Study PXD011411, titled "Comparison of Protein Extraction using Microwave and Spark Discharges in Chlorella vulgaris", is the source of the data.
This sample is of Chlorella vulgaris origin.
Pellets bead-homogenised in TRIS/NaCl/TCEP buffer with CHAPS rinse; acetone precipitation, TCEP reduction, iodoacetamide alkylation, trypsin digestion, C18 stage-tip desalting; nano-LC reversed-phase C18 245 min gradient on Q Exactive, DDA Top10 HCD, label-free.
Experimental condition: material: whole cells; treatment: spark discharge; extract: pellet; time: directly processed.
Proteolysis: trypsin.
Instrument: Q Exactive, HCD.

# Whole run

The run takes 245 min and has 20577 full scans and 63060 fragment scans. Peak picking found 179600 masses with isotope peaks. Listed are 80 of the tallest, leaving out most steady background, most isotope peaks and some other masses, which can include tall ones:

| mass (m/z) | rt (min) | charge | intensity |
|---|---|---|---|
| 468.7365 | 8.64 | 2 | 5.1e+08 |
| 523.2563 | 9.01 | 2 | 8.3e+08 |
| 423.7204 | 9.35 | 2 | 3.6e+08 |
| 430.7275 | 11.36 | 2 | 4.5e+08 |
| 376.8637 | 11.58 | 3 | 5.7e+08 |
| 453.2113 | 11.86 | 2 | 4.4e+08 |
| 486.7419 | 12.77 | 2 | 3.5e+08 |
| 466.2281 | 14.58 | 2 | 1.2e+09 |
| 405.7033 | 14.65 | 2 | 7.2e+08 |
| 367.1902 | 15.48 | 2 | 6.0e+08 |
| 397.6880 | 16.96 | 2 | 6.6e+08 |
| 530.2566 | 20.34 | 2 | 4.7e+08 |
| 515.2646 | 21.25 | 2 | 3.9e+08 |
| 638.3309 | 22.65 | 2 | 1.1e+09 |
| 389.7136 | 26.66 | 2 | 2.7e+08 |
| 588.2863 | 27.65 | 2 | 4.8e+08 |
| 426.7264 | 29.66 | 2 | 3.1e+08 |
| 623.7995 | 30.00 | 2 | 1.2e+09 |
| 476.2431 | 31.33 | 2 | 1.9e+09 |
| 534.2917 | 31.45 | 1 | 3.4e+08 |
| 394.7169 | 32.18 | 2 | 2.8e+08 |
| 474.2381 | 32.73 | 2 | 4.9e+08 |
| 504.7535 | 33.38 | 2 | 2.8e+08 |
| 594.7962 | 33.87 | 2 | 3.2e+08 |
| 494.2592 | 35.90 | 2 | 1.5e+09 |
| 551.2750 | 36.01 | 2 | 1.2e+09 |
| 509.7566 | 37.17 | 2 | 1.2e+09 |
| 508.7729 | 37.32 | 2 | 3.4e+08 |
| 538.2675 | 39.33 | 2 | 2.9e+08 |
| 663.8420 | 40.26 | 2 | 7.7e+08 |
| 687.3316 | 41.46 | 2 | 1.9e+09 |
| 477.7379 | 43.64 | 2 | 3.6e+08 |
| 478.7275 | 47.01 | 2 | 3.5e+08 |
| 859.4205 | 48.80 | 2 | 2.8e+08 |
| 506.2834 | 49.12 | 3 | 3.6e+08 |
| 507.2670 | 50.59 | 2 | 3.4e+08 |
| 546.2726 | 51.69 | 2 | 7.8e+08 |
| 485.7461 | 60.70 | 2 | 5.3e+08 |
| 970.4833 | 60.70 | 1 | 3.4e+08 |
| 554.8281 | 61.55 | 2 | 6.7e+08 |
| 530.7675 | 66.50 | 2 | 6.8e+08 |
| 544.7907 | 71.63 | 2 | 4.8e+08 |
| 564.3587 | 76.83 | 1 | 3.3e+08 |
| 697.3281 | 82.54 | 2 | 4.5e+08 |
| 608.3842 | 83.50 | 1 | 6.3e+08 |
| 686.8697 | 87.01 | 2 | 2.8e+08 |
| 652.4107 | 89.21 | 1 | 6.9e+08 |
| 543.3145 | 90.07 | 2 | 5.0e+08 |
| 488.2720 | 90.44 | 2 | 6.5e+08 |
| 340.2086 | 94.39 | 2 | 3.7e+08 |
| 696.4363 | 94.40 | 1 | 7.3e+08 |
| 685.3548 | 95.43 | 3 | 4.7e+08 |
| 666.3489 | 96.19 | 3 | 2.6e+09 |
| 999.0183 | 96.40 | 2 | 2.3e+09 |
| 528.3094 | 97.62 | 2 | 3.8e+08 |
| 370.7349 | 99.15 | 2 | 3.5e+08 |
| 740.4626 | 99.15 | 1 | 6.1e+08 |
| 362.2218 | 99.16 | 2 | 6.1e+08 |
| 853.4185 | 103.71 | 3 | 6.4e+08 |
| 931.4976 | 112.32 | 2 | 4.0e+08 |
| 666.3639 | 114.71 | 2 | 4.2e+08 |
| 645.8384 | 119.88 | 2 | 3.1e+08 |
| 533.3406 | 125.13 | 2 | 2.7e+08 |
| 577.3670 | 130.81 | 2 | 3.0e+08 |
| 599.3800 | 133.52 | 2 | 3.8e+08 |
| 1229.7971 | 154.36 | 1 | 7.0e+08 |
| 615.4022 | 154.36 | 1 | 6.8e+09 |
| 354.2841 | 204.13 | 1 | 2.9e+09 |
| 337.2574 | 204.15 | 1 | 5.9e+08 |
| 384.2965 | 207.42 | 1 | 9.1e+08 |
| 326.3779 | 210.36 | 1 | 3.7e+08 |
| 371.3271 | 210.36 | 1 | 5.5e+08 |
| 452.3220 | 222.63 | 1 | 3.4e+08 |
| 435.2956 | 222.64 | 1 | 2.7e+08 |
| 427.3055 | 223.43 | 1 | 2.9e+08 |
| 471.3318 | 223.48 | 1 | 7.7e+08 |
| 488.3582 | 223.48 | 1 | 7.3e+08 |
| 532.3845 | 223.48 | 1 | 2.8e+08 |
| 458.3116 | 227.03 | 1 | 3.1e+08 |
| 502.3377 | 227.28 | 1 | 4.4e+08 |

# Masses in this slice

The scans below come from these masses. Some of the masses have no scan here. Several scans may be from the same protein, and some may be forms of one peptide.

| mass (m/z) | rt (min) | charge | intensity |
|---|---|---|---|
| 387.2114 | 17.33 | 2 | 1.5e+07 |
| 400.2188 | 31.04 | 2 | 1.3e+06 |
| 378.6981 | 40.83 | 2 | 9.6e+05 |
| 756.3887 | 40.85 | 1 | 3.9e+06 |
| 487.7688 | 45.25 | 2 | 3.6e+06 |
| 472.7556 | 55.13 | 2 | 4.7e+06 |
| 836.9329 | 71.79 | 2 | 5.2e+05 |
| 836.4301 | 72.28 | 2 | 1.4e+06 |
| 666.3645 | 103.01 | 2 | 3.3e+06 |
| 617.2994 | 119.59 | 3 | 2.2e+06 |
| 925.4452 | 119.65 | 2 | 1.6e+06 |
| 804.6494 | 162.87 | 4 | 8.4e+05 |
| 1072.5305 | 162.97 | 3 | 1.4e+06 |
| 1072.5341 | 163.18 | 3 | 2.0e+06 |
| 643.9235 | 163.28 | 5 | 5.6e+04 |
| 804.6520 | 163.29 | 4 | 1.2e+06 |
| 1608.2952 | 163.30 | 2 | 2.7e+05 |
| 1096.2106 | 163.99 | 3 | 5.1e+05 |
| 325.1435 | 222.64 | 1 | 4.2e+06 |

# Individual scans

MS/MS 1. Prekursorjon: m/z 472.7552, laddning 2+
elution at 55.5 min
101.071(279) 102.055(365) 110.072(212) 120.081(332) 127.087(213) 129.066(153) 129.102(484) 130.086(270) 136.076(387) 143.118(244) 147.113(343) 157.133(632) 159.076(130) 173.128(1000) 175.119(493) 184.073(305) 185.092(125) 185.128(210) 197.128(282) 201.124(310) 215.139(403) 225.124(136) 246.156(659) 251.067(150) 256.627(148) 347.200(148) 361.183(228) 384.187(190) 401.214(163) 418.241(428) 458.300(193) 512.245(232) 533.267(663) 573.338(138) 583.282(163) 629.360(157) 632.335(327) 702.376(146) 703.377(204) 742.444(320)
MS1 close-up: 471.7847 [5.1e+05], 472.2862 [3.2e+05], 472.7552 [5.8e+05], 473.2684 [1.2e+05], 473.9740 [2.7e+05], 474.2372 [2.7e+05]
Top hit: IEEVDIAR - fair, 70%
Peak identities:
immonium E 102.055
y1+ 175.119
a2+ 215.139
b2-H2O+ 225.124
y2+ 246.156
y5+ 573.338
y6+ 702.376

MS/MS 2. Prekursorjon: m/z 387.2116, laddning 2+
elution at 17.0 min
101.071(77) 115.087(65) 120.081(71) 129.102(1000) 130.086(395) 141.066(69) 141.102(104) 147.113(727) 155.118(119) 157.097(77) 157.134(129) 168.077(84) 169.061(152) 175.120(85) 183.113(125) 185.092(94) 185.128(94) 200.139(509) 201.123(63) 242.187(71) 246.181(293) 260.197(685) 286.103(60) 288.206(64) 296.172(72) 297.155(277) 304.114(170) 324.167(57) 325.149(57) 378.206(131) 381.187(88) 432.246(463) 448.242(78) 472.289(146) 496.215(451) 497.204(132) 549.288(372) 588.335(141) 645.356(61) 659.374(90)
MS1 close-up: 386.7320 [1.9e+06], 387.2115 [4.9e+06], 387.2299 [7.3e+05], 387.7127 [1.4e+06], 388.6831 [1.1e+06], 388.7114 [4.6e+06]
Top hit: QGGVGDLK - firm, 99%
Peak identities:
a1+ 101.071
y1-H2O+ 129.102
y1-NH3+ 130.086
y1+ 147.113
GV internal 157.097
b2-H2O+ 168.077
b2-NH3+ 169.061
y2-H2O+ 242.187
y2+ 260.197
b4-H2O+ 324.167
b4-NH3+ 325.149
prec-H2O++ 378.206
b5-H2O+ 381.187
y4+ 432.246
b6-H2O+ 496.215
b6-NH3+ 497.204
y6+ 588.335
y7+ 645.356

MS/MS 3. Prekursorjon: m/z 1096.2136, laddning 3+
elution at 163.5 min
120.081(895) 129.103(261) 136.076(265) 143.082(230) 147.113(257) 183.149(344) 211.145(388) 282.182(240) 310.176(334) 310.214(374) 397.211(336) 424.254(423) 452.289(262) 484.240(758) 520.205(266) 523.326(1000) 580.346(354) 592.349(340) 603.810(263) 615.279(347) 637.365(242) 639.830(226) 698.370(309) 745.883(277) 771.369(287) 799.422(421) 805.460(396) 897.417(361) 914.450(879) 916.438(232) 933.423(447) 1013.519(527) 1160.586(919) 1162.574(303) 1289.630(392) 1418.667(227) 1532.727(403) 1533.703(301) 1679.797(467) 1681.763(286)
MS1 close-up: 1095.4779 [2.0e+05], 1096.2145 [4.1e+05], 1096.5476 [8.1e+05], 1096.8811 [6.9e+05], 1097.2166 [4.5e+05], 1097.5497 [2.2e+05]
Top hit: AAAPLVGGPAPDFTATAVFDQEFVDTTLSSYK - firm, 99%
Peak identities:
immonium F 120.081
y1-H2O+ 129.103
immonium Y 136.076
b2+ 143.082
y1+ 147.113
PL-CO internal 183.149
PL internal 211.145
APL internal 282.182
y2+ 310.176
PLV internal 310.214
y3+ 397.211
b5+ 424.254
y4+ 484.240
FDQE internal 520.205
b6+ 523.326
b7+ 580.346
b8+ 637.365
y6+ 698.370
y7+ 799.422
b10+ 805.460
y8-NH3+ 897.417
y8+ 914.450
y16-H2O++ 916.438
y9+ 1013.519
y10+ 1160.586
y11+ 1289.630
y13+ 1532.727
y14+ 1679.797

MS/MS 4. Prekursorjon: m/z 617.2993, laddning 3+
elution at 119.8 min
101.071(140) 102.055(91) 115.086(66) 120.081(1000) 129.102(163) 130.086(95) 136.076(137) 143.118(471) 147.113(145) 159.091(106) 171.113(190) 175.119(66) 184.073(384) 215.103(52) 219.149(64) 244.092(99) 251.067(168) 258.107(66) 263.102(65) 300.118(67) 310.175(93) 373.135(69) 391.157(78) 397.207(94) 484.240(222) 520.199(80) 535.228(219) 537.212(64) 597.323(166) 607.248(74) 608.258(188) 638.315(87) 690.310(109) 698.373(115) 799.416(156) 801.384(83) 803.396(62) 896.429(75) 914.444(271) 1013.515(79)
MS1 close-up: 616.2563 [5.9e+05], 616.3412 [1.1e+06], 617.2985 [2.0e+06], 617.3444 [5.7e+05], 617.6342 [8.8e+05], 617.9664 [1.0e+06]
Compared with scan 3, this peptide measures about 1436.74 Da lighter. Recurring here: scan 3's y1+, y2+, y3+, y4+, y6+, y7+, y8+ and y9+.
Top hit: AVFDQEFVDTTLSSYK - firm, 99%
Peak identities:
immonium Q 101.071
immonium E 102.055
immonium F 120.081
y1-H2O+ 129.102
y1-NH3+ 130.086
immonium Y 136.076
a2+ 143.118
y1+ 147.113
b2+ 171.113
VD internal 215.103
DQ internal 244.092
QE internal 258.107
FD internal 263.102
y2+ 310.175
DQE internal 373.135
y3+ 397.207
y4+ 484.240
FDQE internal 520.199
y5+ 597.323
b6+ 690.310
y6+ 698.373
y7+ 799.416
y8-H2O+ 896.429
y8+ 914.444
y9+ 1013.515

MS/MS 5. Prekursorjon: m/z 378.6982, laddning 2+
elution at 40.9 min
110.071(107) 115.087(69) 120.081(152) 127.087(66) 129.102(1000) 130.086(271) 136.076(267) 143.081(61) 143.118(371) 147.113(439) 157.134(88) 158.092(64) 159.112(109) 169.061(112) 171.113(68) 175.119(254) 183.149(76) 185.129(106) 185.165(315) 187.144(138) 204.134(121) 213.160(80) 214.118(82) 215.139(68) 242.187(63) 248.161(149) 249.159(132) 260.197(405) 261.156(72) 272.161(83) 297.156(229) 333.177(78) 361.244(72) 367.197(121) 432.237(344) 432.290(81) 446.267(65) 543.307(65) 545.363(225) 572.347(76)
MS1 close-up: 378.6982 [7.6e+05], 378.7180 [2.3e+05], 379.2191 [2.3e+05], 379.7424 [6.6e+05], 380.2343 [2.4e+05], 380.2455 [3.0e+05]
Compared with scan 2, the neutral mass is about 17.03 Da lighter. Shared peaks include scan 2's y1+, y2+ and y4+.
Top hit: [Gln->pyro-Glu]-QGGVGDLK - firm, 99%
Peak identities:
y1-H2O+ 129.102
y1-NH3+ 130.086
y1+ 147.113
b2+ 169.061
GGV internal 214.118
y2-H2O+ 242.187
y2+ 260.197
y4+ 432.237

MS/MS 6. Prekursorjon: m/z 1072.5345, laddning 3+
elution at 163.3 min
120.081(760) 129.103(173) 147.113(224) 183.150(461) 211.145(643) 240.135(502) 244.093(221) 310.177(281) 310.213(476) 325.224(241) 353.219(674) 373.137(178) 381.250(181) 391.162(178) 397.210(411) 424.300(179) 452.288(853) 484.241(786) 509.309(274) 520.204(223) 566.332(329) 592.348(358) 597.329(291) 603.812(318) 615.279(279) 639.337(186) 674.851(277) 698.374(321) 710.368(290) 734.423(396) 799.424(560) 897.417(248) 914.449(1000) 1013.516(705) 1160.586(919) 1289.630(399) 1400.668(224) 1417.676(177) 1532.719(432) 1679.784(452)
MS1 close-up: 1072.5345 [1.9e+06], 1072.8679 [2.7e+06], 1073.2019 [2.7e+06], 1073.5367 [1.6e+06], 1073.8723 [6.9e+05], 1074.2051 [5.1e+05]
Relative to scan 3, this peptide measures about 71.04 Da lighter. The peaks in common include scan 3's y6+, y7+, y8+, y9+, y10+, y11+, y13+ and y14+. Shifted by that mass: that scan's b5+ to 353.219 (b4+ here), b6+ to 452.288 (b5+ here), b7+ to 509.309 (b6+ here), b8+ to 566.332 (b7+ here), b10+ to 734.423 (b9+ here).
Top hit: AAPLVGGPAPDFTATAVFDQEFVDTTLSSYK - firm, 99%
Peak identities:
immonium F 120.081
y1-H2O+ 129.103
y1+ 147.113
PL-CO internal 183.150
PL internal 211.145
b3+ 240.135
DQ internal 244.093
y2+ 310.177
PLV internal 310.213
a4+ 325.224
b4+ 353.219
DQE internal 373.137
APLV internal 381.250
FDQ internal 391.162
y3+ 397.210
b5+ 452.288
y4+ 484.241
b6+ 509.309
FDQE internal 520.204
b7+ 566.332
y5+ 597.329
y6+ 698.374
b9+ 734.423
y7+ 799.424
y8-NH3+ 897.417
y8+ 914.449
y9+ 1013.516
y10+ 1160.586
y11+ 1289.630
y12-NH3+ 1400.668
y12+ 1417.676
y13+ 1532.719
y14+ 1679.784

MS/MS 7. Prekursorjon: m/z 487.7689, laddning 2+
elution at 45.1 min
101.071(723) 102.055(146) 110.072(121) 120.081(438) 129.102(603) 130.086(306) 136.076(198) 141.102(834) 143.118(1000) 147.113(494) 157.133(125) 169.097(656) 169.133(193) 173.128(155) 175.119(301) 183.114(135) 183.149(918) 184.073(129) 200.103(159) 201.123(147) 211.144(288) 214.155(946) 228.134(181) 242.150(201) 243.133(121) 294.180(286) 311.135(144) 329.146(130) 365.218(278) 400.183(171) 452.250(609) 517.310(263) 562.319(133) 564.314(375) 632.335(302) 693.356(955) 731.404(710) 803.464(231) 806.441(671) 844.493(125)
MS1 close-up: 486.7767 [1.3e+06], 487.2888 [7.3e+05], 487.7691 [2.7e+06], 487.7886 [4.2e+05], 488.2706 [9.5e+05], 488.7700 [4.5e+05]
Top hit: APIEAQAFK - firm, 99%
Peak identities:
immonium Q 101.071
immonium E 102.055
immonium F 120.081
y1-H2O+ 129.102
y1-NH3+ 130.086
a2+ 141.102
y1+ 147.113
b2+ 169.097
y2+ 294.180
EAQ-H2O internal 311.135
EAQ internal 329.146
y3+ 365.218
EAQA internal 400.183
y8++ 452.250
y5+ 564.314
y6+ 693.356
y7+ 806.441

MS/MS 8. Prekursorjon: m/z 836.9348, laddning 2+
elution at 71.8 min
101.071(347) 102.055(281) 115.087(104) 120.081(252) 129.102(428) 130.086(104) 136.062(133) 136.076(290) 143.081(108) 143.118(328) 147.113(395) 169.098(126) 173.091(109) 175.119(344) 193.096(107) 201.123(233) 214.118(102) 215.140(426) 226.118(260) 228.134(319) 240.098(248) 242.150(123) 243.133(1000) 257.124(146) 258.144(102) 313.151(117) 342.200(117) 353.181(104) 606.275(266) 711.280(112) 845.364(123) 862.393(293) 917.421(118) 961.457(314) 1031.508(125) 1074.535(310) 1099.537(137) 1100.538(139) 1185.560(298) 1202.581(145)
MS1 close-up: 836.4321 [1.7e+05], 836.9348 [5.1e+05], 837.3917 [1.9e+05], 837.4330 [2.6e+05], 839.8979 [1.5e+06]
Top hit: LEVQQLVQQNESEK at M+1 - firm, 99%
Peak identities:
immonium Q 101.071
immonium E 102.055
y1-H2O+ 129.102
y1-NH3+ 130.086
y1+ 147.113
a2+ 215.140
VQ internal 228.134
QL internal 242.150
b2+ 243.133
QQ internal 257.124
y2-H2O+ 258.144
b3+ 342.200
y5+ 606.275
y7-NH3+ 845.364
y7+ 862.393
y8+ 961.457
y9+ 1074.535
y10-NH3+ 1185.560
y10+ 1202.581

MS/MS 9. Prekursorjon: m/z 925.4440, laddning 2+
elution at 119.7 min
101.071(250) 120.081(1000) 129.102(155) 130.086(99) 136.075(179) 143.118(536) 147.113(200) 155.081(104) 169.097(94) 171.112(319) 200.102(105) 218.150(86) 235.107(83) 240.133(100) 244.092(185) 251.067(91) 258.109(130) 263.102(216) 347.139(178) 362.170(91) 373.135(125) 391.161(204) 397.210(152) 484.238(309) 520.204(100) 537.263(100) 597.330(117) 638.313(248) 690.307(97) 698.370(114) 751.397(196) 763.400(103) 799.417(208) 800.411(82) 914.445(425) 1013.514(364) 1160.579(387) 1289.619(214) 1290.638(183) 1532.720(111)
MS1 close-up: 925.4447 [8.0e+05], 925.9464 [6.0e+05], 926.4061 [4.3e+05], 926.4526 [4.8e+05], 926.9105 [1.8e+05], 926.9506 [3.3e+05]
The same neutral mass as scan 4, at another charge and at about the same time. Recurring here: scan 4's b6+, y1+, y3+, y4+, y6+, y7+, y8+ and y9+.
Top hit: AVFDQEFVDTTLSSYK - firm, 99%
Peak identities:
immonium Q 101.071
immonium F 120.081
y1-H2O+ 129.102
y1-NH3+ 130.086
immonium Y 136.075
a2+ 143.118
y1+ 147.113
b2+ 171.112
FD-CO internal 235.107
DQ internal 244.092
QE internal 258.109
FD internal 263.102
VFD internal 362.170
DQE internal 373.135
FDQ internal 391.161
y3+ 397.210
y4+ 484.238
FDQE internal 520.204
b6+ 690.307
y6+ 698.370
y7+ 799.417
y8+ 914.445
y9+ 1013.514
y10+ 1160.579
y11+ 1289.619
y13+ 1532.720

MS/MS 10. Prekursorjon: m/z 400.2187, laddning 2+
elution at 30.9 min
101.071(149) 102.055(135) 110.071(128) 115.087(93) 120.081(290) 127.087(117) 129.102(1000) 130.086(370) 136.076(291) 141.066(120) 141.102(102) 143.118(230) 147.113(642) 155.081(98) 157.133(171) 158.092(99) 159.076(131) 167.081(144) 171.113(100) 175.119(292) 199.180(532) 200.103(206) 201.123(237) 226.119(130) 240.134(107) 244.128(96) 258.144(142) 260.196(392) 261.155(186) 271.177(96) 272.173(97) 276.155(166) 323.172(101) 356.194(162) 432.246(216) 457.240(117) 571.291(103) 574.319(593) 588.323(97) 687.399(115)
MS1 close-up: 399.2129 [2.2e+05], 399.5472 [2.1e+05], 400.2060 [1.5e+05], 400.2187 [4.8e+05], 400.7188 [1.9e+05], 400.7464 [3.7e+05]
Compared with scan 2, this peptide measures about 26.01 Da heavier. The peaks in common include scan 2's y1+, y2+ and y4+.
Top hit: [Delta:H(2)C(2)]-QGGVGDLK - good, 90%
Peak identities:
immonium Q 101.071
a1+ 127.087
y1-H2O+ 129.102
y1-NH3+ 130.086
y1+ 147.113
b1+ 155.081
y2+ 260.196
y4+ 432.246

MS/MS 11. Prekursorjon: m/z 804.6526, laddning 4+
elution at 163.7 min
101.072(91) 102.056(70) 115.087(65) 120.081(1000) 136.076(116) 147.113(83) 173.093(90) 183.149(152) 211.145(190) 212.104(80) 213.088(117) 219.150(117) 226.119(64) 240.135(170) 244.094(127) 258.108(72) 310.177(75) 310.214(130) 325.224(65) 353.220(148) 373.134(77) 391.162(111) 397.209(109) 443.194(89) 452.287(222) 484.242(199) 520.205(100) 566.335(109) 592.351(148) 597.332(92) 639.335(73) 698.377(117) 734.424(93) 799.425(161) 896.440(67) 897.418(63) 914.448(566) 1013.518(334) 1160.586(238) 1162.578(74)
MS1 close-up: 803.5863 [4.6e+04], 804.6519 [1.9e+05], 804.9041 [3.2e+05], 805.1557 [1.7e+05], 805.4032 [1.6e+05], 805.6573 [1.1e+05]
Same neutral mass as scan 6, at another charge and at about the same time. Shared peaks include that scan's y3+, y4+, y5+, y6+, y7+, y8+, y9+ and y10+.
Top hit: AAPLVGGPAPDFTATAVFDQEFVDTTLSSYK - firm, 99%
Peak identities:
immonium Q 101.072
immonium E 102.056
a2+ 115.087
immonium F 120.081
immonium Y 136.076
y1+ 147.113
TA internal 173.093
PL-CO internal 183.149
PL internal 211.145
GGP internal 212.104
PD internal 213.088
GPA internal 226.119
b3+ 240.135
DQ internal 244.094
QE internal 258.108
y2+ 310.177
PLV internal 310.214
a4+ 325.224
b4+ 353.220
DQE internal 373.134
FDQ internal 391.162
y3+ 397.209
b5+ 452.287
y4+ 484.242
FDQE internal 520.205
b7+ 566.335
y5+ 597.332
y6+ 698.377
b9+ 734.424
y7+ 799.425
y8-H2O+ 896.440
y8-NH3+ 897.418
y8+ 914.448
y9+ 1013.518
y10+ 1160.586

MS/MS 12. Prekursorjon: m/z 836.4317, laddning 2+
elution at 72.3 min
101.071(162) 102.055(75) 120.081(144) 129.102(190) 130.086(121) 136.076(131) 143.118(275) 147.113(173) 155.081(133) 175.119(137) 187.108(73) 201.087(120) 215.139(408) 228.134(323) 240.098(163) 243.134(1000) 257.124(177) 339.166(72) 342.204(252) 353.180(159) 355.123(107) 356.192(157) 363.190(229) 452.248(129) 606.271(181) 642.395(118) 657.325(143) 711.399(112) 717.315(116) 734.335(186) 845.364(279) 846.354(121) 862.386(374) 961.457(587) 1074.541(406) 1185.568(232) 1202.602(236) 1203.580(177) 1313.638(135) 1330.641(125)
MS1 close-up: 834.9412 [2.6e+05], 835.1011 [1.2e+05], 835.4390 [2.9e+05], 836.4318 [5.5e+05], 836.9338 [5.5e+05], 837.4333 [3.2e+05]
Top hit: LEVQQLVQQNESEK - firm, 99%
Peak identities:
immonium Q 101.071
immonium E 102.055
y1-H2O+ 129.102
y1-NH3+ 130.086
y1+ 147.113
a2+ 215.139
VQ internal 228.134
b2+ 243.134
QQ internal 257.124
b3+ 342.204
VQQ internal 356.192
y3+ 363.190
b4-H2O+ 452.248
y5+ 606.271
y11-NH3++ 657.325
b6+ 711.399
y6-NH3+ 717.315
y6+ 734.335
y7-NH3+ 845.364
y7+ 862.386
y8+ 961.457
y9+ 1074.541
y10-NH3+ 1185.568
y10+ 1202.602
y11-NH3+ 1313.638
y11+ 1330.641

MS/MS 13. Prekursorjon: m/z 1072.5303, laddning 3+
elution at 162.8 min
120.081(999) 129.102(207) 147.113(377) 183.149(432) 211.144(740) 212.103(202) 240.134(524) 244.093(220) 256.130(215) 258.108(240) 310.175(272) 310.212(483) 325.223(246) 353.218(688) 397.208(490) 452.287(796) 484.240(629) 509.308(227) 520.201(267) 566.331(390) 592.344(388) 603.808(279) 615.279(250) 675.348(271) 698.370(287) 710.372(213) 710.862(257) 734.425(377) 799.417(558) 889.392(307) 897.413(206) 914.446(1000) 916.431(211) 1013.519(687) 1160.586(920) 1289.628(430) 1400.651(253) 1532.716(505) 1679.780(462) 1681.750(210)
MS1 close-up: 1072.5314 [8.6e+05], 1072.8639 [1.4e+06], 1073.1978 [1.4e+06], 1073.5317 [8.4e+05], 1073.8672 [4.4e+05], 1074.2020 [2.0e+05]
Same neutral mass as scan 11, in a different charge state. Shared peaks include that scan's y2+, y3+, y4+, y6+, y7+, y8+, y9+ and y10+.
Top hit: AAPLVGGPAPDFTATAVFDQEFVDTTLSSYK - firm, 99%
Peak identities:
immonium F 120.081
y1-H2O+ 129.102
y1+ 147.113
PL-CO internal 183.149
PL internal 211.144
GGP internal 212.103
b3+ 240.134
DQ internal 244.093
QE internal 258.108
y2+ 310.175
PLV internal 310.212
a4+ 325.223
b4+ 353.218
y3+ 397.208
b5+ 452.287
y4+ 484.240
b6+ 509.308
FDQE internal 520.201
b7+ 566.331
y6+ 698.370
b9+ 734.425
y7+ 799.417
y8-NH3+ 897.413
y8+ 914.446
y9+ 1013.519
y10+ 1160.586
y11+ 1289.628
y12-NH3+ 1400.651
y13+ 1532.716
y14+ 1679.780

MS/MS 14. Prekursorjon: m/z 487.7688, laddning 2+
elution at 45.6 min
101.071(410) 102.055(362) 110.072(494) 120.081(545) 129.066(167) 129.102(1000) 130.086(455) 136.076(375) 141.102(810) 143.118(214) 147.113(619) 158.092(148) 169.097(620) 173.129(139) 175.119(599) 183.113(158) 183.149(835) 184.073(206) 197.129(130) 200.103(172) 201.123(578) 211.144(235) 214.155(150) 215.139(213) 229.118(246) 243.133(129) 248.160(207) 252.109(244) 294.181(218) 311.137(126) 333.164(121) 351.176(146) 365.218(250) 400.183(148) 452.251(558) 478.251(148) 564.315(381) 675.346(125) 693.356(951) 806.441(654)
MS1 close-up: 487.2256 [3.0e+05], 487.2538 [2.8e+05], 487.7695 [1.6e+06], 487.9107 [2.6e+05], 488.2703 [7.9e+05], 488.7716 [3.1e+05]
Same precursor as scan 7. The peaks in common include that scan's b2+, y1+, y2+, y3+, y5+, y6+, y7+ and y8++.
Top hit: APIEAQAFK - firm, 99%
Peak identities:
immonium Q 101.071
immonium E 102.055
immonium F 120.081
y1-H2O+ 129.102
y1-NH3+ 130.086
a2+ 141.102
y1+ 147.113
b2+ 169.097
PI-CO internal 183.149
AQ internal 200.103
PI internal 211.144
IE-CO internal 215.139
IE internal 243.133
y2+ 294.181
y3+ 365.218
EAQA internal 400.183
y8++ 452.251
y5+ 564.315
y6-H2O+ 675.346
y6+ 693.356
y7+ 806.441

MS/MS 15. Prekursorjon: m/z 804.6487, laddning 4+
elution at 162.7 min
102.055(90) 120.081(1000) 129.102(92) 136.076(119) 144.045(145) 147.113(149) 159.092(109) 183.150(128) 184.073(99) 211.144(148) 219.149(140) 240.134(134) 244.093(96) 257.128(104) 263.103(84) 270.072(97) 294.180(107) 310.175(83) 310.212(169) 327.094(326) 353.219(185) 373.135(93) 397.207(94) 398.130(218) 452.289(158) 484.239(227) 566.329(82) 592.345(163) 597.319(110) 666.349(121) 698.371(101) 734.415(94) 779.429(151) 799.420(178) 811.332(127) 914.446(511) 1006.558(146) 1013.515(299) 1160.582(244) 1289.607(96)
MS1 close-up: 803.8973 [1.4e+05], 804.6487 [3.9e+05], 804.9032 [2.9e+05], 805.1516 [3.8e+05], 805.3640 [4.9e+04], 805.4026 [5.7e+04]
The same neutral mass as scan 13, in a different charge state and at about the same time. Recurring here: that scan's y2+, y3+, y4+, y6+, y7+, y8+, y9+ and y10+.
Top hit: AAPLVGGPAPDFTATAVFDQEFVDTTLSSYK - firm, 99%
Peak identities:
immonium E 102.055
immonium F 120.081
y1-H2O+ 129.102
immonium Y 136.076
y1+ 147.113
PL-CO internal 183.150
PL internal 211.144
b3+ 240.134
DQ internal 244.093
DF internal 263.103
y2+ 310.175
PLV internal 310.212
b4+ 353.219
DQE internal 373.135
y3+ 397.207
b5+ 452.289
y4+ 484.239
b7+ 566.329
y5+ 597.319
y6+ 698.371
b9+ 734.415
y7+ 799.420
y8+ 914.446
y9+ 1013.515
y10+ 1160.582

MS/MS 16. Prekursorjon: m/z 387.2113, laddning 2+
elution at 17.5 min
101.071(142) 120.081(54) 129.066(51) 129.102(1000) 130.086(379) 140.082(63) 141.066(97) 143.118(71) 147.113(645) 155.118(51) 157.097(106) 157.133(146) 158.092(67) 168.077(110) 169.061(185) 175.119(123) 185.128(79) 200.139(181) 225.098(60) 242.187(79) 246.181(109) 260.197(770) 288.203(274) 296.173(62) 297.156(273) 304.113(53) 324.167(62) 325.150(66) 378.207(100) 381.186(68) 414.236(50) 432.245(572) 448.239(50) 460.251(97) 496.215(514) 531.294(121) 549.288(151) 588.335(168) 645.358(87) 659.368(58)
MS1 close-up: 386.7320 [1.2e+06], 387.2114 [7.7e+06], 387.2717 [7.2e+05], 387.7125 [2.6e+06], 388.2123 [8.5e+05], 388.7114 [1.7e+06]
The same precursor as scan 2. Recurring here: that scan's y1+, y2+, y4+, y6+ and y7+.
Top hit: QGGVGDLK - firm, 99%
Peak identities:
a1+ 101.071
y1-H2O+ 129.102
y1-NH3+ 130.086
y1+ 147.113
GV internal 157.097
a2+ 158.092
b2-H2O+ 168.077
b2-NH3+ 169.061
b3-H2O+ 225.098
y2-H2O+ 242.187
y2+ 260.197
b4-H2O+ 324.167
b4-NH3+ 325.150
prec-H2O++ 378.207
b5-H2O+ 381.186
y4-H2O+ 414.236
y4+ 432.245
b6-H2O+ 496.215
y6+ 588.335
y7+ 645.358

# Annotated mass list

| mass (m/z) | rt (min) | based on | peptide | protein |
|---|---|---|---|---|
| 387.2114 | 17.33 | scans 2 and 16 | QGGVGDLK | thioredoxin-dependent peroxiredoxin (A0A9D4Z263) |
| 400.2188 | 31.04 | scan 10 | [Delta:H(2)C(2)]-QGGVGDLK | thioredoxin-dependent peroxiredoxin (A0A9D4Z263) |
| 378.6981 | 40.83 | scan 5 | [Gln->pyro-Glu]-QGGVGDLK | thioredoxin-dependent peroxiredoxin (A0A9D4Z263) |
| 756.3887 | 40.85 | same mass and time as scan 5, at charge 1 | [Gln->pyro-Glu]-QGGVGDLK | thioredoxin-dependent peroxiredoxin (A0A9D4Z263) |
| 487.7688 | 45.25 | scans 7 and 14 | APIEAQAFK | Uncharacterized protein (A0A9D4TSR0) |
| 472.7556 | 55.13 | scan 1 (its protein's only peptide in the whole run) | IEEVDIAR (uncertain) | Protein kinase domain-containing protein (A0A9D4YWL0), if the peptide is right (rests on one peptide) |
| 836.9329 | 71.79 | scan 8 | LEVQQLVQQNESEK at M+1 | Uncharacterized protein (A0A9D4TLI8) |
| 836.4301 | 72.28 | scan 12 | LEVQQLVQQNESEK | Uncharacterized protein (A0A9D4TLI8) |
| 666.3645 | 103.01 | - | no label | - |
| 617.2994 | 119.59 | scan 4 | AVFDQEFVDTTLSSYK | thioredoxin-dependent peroxiredoxin (A0A9D4Z263) |
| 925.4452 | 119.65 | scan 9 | AVFDQEFVDTTLSSYK | thioredoxin-dependent peroxiredoxin (A0A9D4Z263) |
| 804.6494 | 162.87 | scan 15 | AAPLVGGPAPDFTATAVFDQEFVDTTLSSYK | thioredoxin-dependent peroxiredoxin (A0A9D4Z263) |
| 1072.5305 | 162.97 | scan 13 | AAPLVGGPAPDFTATAVFDQEFVDTTLSSYK | thioredoxin-dependent peroxiredoxin (A0A9D4Z263) |
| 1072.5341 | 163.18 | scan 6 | AAPLVGGPAPDFTATAVFDQEFVDTTLSSYK | thioredoxin-dependent peroxiredoxin (A0A9D4Z263) |
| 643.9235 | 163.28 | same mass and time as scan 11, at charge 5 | AAPLVGGPAPDFTATAVFDQEFVDTTLSSYK | thioredoxin-dependent peroxiredoxin (A0A9D4Z263) |
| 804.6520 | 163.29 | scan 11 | AAPLVGGPAPDFTATAVFDQEFVDTTLSSYK | thioredoxin-dependent peroxiredoxin (A0A9D4Z263) |
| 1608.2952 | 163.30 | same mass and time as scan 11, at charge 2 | AAPLVGGPAPDFTATAVFDQEFVDTTLSSYK | thioredoxin-dependent peroxiredoxin (A0A9D4Z263) |
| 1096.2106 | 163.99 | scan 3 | AAAPLVGGPAPDFTATAVFDQEFVDTTLSSYK | thioredoxin-dependent peroxiredoxin (A0A9D4Z263) |
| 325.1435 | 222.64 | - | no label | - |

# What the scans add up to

- Scans 2, 3, 4, 5, 6, 9, 10, 11, 13, 15 and 16: 4 peptides of thioredoxin-dependent peroxiredoxin (D9Q98_001019, A0A9D4Z263). These scans cover residues 45-76 and 135-142 of its 239 residues.